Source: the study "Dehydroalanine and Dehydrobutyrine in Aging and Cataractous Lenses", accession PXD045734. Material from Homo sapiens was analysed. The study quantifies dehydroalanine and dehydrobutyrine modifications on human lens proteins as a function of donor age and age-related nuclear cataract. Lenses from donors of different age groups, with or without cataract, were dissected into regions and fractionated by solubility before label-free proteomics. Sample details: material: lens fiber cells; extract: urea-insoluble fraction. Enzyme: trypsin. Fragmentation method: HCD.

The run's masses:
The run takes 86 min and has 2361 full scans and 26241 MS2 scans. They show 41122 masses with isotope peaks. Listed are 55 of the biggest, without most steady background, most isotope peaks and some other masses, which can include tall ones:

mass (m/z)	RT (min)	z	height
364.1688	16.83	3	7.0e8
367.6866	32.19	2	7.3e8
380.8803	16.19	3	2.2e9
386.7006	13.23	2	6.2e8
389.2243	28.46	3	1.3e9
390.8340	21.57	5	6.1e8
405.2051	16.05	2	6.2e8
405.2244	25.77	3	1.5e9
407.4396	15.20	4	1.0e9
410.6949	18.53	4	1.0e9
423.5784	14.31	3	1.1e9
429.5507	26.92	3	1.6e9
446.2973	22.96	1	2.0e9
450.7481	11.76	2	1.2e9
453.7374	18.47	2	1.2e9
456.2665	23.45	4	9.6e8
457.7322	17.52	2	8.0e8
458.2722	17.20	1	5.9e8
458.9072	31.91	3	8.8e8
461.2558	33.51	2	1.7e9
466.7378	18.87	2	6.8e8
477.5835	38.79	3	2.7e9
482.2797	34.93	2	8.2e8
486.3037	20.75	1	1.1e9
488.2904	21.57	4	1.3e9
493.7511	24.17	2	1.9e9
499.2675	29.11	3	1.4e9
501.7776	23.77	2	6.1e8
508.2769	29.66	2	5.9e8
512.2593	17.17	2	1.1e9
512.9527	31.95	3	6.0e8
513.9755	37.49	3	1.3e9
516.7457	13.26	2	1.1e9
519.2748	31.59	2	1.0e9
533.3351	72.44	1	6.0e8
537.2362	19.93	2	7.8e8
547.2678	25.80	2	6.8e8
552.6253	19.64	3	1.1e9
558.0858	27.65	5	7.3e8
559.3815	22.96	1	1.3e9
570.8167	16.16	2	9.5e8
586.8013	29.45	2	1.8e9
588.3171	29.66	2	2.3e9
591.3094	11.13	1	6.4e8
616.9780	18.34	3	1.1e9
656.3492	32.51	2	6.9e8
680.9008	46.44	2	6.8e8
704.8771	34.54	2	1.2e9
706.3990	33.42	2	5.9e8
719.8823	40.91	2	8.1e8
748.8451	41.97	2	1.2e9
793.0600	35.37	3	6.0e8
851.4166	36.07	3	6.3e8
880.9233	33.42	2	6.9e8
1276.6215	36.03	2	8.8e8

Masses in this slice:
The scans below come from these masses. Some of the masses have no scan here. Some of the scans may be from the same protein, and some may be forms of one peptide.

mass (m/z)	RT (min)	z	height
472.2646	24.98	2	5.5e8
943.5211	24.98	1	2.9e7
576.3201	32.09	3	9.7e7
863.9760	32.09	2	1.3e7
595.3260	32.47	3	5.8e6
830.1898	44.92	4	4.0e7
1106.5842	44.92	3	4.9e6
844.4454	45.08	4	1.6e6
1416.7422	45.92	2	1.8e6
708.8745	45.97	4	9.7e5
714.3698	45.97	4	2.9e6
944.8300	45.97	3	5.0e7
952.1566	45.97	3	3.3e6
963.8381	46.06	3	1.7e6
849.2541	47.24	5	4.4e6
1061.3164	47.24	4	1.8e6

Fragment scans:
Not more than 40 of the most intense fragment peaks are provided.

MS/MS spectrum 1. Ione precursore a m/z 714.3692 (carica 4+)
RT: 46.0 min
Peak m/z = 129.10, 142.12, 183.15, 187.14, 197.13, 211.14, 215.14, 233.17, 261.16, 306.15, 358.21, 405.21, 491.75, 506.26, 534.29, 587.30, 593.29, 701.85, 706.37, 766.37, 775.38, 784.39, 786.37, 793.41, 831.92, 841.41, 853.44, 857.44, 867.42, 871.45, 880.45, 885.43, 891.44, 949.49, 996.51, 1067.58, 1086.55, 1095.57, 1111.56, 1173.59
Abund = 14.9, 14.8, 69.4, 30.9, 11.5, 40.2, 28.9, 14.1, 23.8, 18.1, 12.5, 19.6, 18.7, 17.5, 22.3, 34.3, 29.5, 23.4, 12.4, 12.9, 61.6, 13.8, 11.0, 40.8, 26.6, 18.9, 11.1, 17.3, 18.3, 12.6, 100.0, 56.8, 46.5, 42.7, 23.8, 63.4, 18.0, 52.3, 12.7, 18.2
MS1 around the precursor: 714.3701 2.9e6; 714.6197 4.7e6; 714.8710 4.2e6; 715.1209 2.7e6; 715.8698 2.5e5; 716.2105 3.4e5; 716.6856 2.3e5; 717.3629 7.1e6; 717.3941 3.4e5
First choice: LTSAFIETPIPLFTQSHGVSLSTGSGGK + a sodium ion in place of a proton (+21.982 Da) (site open) - 90%
From: Filensin (BFSP1, Q12934)
Identified fragments: y1-H2O 129.10, internal PI-CO 183.15, a2 187.14, b2-H2O 197.13, internal PI 211.14, b2 215.14, y3 261.16, internal SAF 306.15, internal PLF 358.21, y5 405.21, y6 506.26, y7 593.29, y15++ 701.85, y8 706.37, b7-H2O 766.37, y16++ 775.38, b7 784.39, y9 793.41, y17++ 831.92, a8 857.44, b8-H2O 867.42, y18-H2O++ 871.45, y18++ 880.45, b8 885.43, y11 949.49, a10 1067.58, y12 1086.55, b10 1095.57, y22++ 1111.56, y13 1173.59

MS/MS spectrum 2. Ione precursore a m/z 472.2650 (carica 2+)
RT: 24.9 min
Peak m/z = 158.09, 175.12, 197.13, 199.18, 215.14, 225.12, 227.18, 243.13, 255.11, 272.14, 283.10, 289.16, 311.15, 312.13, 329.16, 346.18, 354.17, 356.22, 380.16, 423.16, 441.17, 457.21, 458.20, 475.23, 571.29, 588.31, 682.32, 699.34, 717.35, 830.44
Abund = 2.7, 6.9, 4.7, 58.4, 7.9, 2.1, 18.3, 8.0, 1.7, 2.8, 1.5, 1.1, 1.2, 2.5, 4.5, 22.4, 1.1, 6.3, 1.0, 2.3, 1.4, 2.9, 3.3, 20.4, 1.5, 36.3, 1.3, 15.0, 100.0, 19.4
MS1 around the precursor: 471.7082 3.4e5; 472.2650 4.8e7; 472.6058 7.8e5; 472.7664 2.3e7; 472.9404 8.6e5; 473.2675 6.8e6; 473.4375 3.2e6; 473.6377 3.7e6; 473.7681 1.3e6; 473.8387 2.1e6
First choice: IIEIEGNR - 99%
From: Filensin (BFSP1, Q12934)
Identified fragments: y1-NH3 158.09, y1 175.12, a2 199.18, internal IE-CO 215.14, internal IE-H2O 225.12, b2 227.18, internal IE 243.13, y2-NH3 272.14, y2 289.16, y3-NH3 329.16, y3 346.18, b3 356.22, y4-H2O 457.21, y4-NH3 458.20, y4 475.23, y5-NH3 571.29, y5 588.31, y6-H2O 699.34, y6 717.35, y7 830.44

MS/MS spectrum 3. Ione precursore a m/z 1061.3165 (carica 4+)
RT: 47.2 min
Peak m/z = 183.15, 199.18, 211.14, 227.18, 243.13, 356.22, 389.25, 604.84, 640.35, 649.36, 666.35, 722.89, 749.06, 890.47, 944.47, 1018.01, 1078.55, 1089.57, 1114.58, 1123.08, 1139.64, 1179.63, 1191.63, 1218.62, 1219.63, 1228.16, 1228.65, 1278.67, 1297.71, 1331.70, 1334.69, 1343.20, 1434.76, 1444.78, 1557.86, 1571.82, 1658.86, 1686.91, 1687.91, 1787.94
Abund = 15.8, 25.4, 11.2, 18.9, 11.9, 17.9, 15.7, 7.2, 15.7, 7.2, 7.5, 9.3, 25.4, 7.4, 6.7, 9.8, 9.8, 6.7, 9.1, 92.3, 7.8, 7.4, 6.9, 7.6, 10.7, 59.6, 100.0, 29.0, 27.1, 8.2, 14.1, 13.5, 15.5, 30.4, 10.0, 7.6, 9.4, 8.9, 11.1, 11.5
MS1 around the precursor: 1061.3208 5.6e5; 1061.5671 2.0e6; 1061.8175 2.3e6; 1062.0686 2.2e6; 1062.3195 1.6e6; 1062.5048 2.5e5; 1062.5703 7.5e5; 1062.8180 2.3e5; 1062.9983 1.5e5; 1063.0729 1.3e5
First choice: IIEIEGNRLTSAFIETPIPLFTQSHGVSLSTGSGGKDLTR - 99%
From: Filensin (BFSP1, Q12934)
Identified fragments: internal PI-CO 183.15, a2 199.18, internal PI 211.14, b2 227.18, internal IE 243.13, b3 356.22, y3 389.25, b11-H2O++ 604.84, b12-H2O++ 640.35, b12++ 649.36, b13++ 722.89, y22+++ 749.06, y9 890.47, y19++ 944.47, y20++ 1018.01, y11 1078.55, y22-NH3++ 1114.58, y22++ 1123.08, b10 1139.64, y23++ 1179.63, y12 1191.63, y24-NH3++ 1219.63, y24++ 1228.16, y24++ iso1 1228.65, y13 1278.67, b12 1297.71, y26-NH3++ 1334.69, y26++ 1343.20, y15 1434.76, b13 1444.78, b14 1557.86, y16 1571.82, y17 1658.86, b15 1686.91, b15 iso1 1687.91, b16 1787.94

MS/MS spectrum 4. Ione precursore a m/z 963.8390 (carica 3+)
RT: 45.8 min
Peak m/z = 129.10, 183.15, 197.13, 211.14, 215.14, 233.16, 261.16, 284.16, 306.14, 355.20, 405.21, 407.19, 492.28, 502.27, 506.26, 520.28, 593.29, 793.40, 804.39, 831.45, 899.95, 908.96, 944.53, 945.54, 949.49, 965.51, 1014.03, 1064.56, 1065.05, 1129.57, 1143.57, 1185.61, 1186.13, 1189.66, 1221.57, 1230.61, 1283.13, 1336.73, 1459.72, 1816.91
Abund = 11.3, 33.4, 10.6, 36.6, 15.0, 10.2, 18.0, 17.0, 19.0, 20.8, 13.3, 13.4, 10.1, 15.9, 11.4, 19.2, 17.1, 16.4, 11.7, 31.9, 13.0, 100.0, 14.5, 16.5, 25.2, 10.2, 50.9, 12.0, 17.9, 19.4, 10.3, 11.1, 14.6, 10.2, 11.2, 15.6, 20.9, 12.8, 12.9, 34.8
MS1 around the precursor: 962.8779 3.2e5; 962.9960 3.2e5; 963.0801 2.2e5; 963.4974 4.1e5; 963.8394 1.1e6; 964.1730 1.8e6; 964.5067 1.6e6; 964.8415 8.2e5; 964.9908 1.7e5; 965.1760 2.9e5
Against scan 1, the neutral mass is about 35.05 Da heavier. Recurring here: scan 1's b2, y3, y5, y6, y7, y9 and y11.
First choice: LTSAFIETPIPLFTQSH[+57.0215]GVSLSTGSGGK - 75%; alternatively something unlisted - 25%
From: Filensin (BFSP1, Q12934), if the peptide is right
Identified fragments: y1-H2O 129.10, internal PI-CO 183.15, b2-H2O 197.13, internal PI 211.14, b2 215.14, y3 261.16, b3-H2O 284.16, internal SAF 306.14, b4-H2O 355.20, y5 405.21, internal TSAF 407.19, a5 492.28, b5-H2O 502.27, y6 506.26, b5 520.28, y7 593.29, y9 793.40, y18-H2O++ 899.95, y18++ 908.96, y11 949.49, y19++ 965.51, y20++ 1014.03, y21++ 1064.56, y21++ iso1 1065.05, y12 1143.57, y23++ 1185.61, y13 1230.61, y15 1459.72, y18 1816.91

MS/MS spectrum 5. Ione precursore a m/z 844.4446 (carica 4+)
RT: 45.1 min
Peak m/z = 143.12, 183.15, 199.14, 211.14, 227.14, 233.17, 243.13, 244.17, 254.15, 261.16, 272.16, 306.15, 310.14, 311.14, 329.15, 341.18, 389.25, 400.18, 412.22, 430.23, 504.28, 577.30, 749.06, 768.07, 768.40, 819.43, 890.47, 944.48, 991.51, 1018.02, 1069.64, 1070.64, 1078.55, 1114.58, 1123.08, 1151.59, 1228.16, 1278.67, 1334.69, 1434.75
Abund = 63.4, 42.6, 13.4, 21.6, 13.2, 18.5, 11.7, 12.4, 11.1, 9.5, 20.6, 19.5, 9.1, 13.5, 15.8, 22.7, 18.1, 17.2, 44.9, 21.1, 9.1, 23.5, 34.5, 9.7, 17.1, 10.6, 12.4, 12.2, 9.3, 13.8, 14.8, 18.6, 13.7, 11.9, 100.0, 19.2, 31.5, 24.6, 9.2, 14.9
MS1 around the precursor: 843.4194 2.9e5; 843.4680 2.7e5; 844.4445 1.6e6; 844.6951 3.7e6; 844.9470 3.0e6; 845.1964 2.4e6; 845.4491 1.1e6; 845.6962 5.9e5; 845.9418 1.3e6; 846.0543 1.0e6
First choice: [+57.0215]-LTSAFIETPIPLFTQSHGVSLSTGSGGKDLTR - 40%; alternatively something unlisted - 60%
From: Filensin (BFSP1, Q12934), if the peptide is right
Identified fragments: a1 143.12, internal PI-CO 183.15, internal PI 211.14, internal FI-CO 233.17, internal IE 243.13, a2 244.17, b2-H2O 254.15, internal FI 261.16, b2 272.16, internal SAF 306.15, b3-H2O 341.18, y3 389.25, b4-H2O 412.22, b4 430.23, y4 504.28, b5 577.30, y22+++ 749.06, b7 819.43, y9 890.47, y19++ 944.48, y10 991.51, y20++ 1018.02, y11 1078.55, y22-NH3++ 1114.58, y22++ 1123.08, y24++ 1228.16, y13 1278.67, b26-H2O++ 1334.69, y15 1434.75

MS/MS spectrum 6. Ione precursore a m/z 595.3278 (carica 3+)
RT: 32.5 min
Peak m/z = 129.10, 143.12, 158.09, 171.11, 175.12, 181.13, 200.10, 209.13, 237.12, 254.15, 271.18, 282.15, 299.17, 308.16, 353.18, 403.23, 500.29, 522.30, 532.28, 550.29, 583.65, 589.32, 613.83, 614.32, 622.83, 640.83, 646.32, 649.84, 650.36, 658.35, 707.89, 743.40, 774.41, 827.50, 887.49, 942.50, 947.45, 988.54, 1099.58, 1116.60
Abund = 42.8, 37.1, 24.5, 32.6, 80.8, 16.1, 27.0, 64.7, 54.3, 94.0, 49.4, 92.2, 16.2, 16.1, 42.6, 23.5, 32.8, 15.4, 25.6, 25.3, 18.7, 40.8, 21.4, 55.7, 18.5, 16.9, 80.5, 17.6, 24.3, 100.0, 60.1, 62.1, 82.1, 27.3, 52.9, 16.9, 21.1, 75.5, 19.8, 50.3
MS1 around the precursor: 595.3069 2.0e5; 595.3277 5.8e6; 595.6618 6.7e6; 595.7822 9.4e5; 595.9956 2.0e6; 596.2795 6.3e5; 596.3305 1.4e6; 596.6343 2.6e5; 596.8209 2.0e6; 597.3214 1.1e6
First choice: no confident match

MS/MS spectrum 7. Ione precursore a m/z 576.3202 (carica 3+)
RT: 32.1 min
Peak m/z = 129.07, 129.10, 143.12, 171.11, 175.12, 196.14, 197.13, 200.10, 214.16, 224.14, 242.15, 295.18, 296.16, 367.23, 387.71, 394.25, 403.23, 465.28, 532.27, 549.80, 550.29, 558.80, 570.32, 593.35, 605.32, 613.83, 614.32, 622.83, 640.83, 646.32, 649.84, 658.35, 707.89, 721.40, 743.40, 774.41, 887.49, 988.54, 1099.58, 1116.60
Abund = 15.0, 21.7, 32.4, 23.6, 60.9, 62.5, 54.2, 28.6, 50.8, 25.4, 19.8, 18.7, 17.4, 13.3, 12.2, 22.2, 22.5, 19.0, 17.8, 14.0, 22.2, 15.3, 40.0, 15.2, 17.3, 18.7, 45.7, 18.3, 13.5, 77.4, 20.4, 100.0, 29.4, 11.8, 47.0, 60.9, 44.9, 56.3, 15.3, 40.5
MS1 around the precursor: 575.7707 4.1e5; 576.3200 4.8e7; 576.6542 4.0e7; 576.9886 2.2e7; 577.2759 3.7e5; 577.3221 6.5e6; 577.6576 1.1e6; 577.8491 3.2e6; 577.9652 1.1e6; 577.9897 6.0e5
First choice: QLAVAQQTLKNELDR - 99%
From: Filensin (BFSP1, Q12934)
Identified fragments: internal AV-CO 143.12, internal AV 171.11, y1 175.12, internal AQ 200.10, a2 214.16, b2-H2O 224.14, b2 242.15, b3-H2O 295.18, b3-NH3 296.16, y6++ 387.71, b4-H2O 394.25, y3 403.23, b5-H2O 465.28, y4 532.27, y9-H2O++ 549.80, y9-NH3++ 550.29, y9++ 558.80, precursor-H2O+++ 570.32, b6-H2O 593.35, y10-H2O++ 613.83, y10-NH3++ 614.32, y10++ 622.83, y5 646.32, y11-NH3++ 649.84, y11++ 658.35, y12++ 707.89, b7-H2O 721.40, y13++ 743.40, y6 774.41, y7 887.49, y8 988.54, y9-NH3 1099.58, y9 1116.60

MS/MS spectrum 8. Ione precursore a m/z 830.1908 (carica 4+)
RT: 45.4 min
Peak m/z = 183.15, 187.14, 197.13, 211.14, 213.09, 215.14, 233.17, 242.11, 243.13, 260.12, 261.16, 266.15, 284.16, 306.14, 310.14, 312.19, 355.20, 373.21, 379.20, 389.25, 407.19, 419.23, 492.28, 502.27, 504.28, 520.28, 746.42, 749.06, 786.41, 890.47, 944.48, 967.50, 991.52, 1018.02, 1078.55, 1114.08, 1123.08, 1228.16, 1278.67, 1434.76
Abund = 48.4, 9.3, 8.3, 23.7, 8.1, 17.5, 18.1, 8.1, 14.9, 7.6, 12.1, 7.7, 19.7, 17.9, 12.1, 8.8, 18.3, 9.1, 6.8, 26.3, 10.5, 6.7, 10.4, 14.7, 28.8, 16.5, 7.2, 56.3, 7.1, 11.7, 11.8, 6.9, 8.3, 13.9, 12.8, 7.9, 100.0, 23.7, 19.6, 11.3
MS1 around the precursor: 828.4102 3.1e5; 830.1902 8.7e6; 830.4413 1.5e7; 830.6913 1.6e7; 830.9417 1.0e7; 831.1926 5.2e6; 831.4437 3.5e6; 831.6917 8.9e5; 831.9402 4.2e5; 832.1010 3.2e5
Compared with scan 3, the neutral mass is about 924.50 Da lighter. Shared peaks include scan 3's y11, y13, y15, y19++, y20++, y22++, y22+++ and y24++. Moved by the same mass: that scan's b10 to 215.14 (b2 here), b12 to 373.21 (b4 here), b13 to 520.28 (b5 here).
First choice: LTSAFIETPIPLFTQSHGVSLSTGSGGKDLTR - 99%
From: Filensin (BFSP1, Q12934)
Identified fragments: internal PI-CO 183.15, a2 187.14, b2-H2O 197.13, internal PI 211.14, b2 215.14, internal FI-CO 233.17, internal TSA-H2O 242.11, internal IE 243.13, internal TSA 260.12, internal FI 261.16, b3-H2O 284.16, internal SAF 306.14, internal TPI 312.19, b4-H2O 355.20, b4 373.21, y3 389.25, internal TSAF 407.19, internal SAFI 419.23, a5 492.28, b5-H2O 502.27, y4 504.28, b5 520.28, y7 746.42, y22+++ 749.06, y16++ 786.41, y9 890.47, y19++ 944.48, y10 991.52, y20++ 1018.02, y11 1078.55, y22-H2O++ 1114.08, y22++ 1123.08, y24++ 1228.16, y13 1278.67, y15 1434.76

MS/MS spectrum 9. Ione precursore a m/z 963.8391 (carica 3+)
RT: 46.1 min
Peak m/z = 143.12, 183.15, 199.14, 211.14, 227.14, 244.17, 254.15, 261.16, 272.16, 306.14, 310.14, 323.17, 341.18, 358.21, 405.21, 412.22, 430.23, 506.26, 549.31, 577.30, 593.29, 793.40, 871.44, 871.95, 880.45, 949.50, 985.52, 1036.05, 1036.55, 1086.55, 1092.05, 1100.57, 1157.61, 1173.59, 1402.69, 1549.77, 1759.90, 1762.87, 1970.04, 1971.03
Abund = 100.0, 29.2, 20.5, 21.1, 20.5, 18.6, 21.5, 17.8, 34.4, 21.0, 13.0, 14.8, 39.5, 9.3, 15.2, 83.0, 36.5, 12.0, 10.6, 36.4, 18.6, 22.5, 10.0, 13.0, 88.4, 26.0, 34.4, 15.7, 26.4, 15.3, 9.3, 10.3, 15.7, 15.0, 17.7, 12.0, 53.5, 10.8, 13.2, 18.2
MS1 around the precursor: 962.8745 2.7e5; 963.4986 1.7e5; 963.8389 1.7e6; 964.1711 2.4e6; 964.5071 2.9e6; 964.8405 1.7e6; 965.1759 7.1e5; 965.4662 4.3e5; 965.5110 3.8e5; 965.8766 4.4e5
Against scan 1, the neutral mass is about 35.05 Da heavier. The peaks in common include scan 1's y5, y6, y7, y9, y11, y12, y13 and y18++.
First choice: [+57.0215]-LTSAFIETPIPLFTQSHGVSLSTGSGGK - 75%; alternatively something unlisted - 25%
From: Filensin (BFSP1, Q12934), if the peptide is right
Identified fragments: a1 143.12, internal PI-CO 183.15, internal PI 211.14, a2 244.17, b2-H2O 254.15, y3 261.16, b2 272.16, internal SAF 306.14, b3-H2O 341.18, internal PLF 358.21, y5 405.21, b4-H2O 412.22, b4 430.23, y6 506.26, a5 549.31, b5 577.30, y7 593.29, y9 793.40, y18-H2O++ 871.44, y18-NH3++ 871.95, y18++ 880.45, y11 949.50, y20++ 985.52, y21++ 1036.05, y21++ iso1 1036.55, y12 1086.55, y22-NH3++ 1092.05, y22++ 1100.57, y13 1173.59, y15 1402.69, y16 1549.77, y18 1759.90, y20 1970.04

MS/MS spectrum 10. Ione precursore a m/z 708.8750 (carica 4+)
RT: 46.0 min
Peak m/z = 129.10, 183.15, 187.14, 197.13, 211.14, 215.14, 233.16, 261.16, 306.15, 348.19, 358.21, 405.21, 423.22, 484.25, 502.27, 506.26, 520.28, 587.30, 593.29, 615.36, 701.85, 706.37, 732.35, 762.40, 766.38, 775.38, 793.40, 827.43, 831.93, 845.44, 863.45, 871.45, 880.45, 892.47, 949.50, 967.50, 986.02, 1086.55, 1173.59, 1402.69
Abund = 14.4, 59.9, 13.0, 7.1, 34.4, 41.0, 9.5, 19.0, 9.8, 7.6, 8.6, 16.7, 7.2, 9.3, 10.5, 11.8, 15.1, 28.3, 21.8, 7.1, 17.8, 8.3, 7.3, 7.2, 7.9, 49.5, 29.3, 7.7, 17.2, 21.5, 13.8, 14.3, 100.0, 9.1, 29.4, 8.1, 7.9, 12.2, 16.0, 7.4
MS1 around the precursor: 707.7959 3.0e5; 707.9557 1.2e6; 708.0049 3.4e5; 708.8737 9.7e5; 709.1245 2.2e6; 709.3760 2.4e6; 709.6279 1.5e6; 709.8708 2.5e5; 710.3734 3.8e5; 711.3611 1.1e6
Against scan 1, this peptide measures about 21.98 Da lighter. Shared peaks include that scan's y9, y11, y12, y13, y15++, y16++, y17++ and y18++. Shifted by that mass: scan 1's b7 to 762.40, b8 to 863.45.
First choice: LTSAFIETPIPLFTQSHGVSLSTGSGGK - 99%
From: Filensin (BFSP1, Q12934)
Identified fragments: y1-H2O 129.10, internal PI-CO 183.15, a2 187.14, b2-H2O 197.13, internal PI 211.14, b2 215.14, y3 261.16, internal SAF 306.15, y4 348.19, internal PLF 358.21, y5 405.21, b5-H2O 502.27, y6 506.26, b5 520.28, y7 593.29, b6-H2O 615.36, y15++ 701.85, y8 706.37, b7 762.40, y16-H2O++ 766.38, y16++ 775.38, y9 793.40, y17++ 831.93, b8-H2O 845.44, b8 863.45, y18-H2O++ 871.45, y18++ 880.45, y10 892.47, y11 949.50, y12 1086.55, y13 1173.59, y15 1402.69

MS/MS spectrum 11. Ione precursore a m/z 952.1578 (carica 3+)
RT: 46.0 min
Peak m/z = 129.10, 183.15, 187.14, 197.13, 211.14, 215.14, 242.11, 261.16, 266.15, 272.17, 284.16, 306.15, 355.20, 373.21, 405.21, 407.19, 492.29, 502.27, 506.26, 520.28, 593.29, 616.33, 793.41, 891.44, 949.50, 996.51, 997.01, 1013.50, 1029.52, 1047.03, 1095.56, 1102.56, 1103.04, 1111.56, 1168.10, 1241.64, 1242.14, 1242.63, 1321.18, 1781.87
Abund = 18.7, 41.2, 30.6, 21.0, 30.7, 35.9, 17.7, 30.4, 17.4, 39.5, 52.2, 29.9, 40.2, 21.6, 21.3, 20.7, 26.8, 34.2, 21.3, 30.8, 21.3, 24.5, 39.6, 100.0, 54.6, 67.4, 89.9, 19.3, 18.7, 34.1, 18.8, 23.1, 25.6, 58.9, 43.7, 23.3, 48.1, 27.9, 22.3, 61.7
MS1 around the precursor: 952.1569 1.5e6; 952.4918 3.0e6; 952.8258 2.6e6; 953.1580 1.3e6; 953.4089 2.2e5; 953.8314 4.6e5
The same neutral mass and time as scan 1, whose b10, y3, y5, y6, y7, y9, y11 and y22++ recur. So it is probably the same peptide, though this scan can't settle it alone.
First choice: no confident match

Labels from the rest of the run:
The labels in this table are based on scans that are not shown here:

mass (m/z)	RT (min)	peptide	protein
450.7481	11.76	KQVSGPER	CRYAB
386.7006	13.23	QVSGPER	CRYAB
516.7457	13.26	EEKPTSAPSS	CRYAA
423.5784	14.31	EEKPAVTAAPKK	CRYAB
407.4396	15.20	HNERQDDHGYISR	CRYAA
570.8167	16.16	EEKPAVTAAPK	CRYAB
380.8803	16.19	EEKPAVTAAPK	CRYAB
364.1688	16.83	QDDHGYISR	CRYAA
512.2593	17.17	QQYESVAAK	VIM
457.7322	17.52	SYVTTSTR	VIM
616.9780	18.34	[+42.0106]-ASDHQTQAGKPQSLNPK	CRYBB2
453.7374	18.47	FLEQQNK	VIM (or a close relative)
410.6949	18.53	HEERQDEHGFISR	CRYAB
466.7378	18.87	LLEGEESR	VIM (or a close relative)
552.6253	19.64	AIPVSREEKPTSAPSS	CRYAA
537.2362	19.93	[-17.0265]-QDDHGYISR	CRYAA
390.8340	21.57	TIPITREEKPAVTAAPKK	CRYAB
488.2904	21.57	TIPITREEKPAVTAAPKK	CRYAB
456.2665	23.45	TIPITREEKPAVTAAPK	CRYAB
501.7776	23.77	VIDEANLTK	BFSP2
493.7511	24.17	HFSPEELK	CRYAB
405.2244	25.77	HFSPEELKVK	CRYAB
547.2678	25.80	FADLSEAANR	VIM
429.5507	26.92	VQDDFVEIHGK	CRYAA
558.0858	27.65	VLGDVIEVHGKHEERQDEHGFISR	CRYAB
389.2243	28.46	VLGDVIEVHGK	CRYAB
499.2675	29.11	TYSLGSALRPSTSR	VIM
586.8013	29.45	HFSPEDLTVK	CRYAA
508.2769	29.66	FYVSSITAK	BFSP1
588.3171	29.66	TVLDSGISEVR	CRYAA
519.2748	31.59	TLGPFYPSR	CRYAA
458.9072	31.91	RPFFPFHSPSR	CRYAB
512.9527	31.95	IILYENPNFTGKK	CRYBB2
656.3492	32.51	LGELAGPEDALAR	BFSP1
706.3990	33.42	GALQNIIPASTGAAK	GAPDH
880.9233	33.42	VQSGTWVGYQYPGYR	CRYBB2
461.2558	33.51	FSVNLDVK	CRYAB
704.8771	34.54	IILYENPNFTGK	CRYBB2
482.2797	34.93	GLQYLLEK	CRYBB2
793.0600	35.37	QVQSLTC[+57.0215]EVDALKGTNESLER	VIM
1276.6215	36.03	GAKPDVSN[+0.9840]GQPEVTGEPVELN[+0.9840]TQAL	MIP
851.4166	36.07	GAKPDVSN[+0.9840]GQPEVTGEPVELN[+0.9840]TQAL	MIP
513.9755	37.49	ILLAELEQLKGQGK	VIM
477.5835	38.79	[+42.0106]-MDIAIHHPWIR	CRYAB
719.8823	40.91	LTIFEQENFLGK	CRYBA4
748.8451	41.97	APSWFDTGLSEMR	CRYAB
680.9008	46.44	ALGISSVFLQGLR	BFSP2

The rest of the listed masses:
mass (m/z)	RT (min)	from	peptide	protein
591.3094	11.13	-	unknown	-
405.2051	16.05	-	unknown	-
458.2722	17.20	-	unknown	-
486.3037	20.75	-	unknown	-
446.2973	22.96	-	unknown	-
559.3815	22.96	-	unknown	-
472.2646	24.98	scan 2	IIEIEGNR	BFSP1
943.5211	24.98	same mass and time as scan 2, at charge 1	IIEIEGNR	BFSP1
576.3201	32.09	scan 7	QLAVAQQTLKNELDR	BFSP1
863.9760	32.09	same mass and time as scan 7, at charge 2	QLAVAQQTLKNELDR	BFSP1
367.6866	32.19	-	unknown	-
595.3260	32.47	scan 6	unknown	-
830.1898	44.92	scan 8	LTSAFIETPIPLFTQSHGVSLSTGSGGKDLTR	BFSP1
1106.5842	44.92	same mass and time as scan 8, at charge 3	LTSAFIETPIPLFTQSHGVSLSTGSGGKDLTR	BFSP1
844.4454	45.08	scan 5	[+57.0215]-LTSAFIETPIPLFTQSHGVSLSTGSGGKDLTR (only a guess)	BFSP1, if the peptide is right
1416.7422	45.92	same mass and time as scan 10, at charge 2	LTSAFIETPIPLFTQSHGVSLSTGSGGK	BFSP1
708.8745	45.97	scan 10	LTSAFIETPIPLFTQSHGVSLSTGSGGK	BFSP1
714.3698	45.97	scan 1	LTSAFIETPIPLFTQSHGVSLSTGSGGK and a sodium ion in place of a proton (+21.982 Da), position not fixed by the fragments	BFSP1
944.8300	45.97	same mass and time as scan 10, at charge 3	LTSAFIETPIPLFTQSHGVSLSTGSGGK	BFSP1
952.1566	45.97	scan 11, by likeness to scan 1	LTSAFIETPIPLFTQSHGVSLSTGSGGK and a sodium ion in place of a proton (+21.982 Da), position not fixed by the fragments	BFSP1
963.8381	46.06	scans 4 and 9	LTSAFIETPIPLFTQSH[+57.0215]GVSLSTGSGGK (uncertain)	BFSP1, if the peptide is right
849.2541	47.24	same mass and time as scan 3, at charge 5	IIEIEGNRLTSAFIETPIPLFTQSHGVSLSTGSGGKDLTR	BFSP1
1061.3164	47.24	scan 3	IIEIEGNRLTSAFIETPIPLFTQSHGVSLSTGSGGKDLTR	BFSP1
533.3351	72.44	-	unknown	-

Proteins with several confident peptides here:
- Scans 1, 2, 3, 7, 8 and 10: 5 peptides of Filensin (BFSP1, Q12934). These scans cover residues 294-308 and 312-351 of its 665 residues. Scans 4, 5 and 9 may belong here too.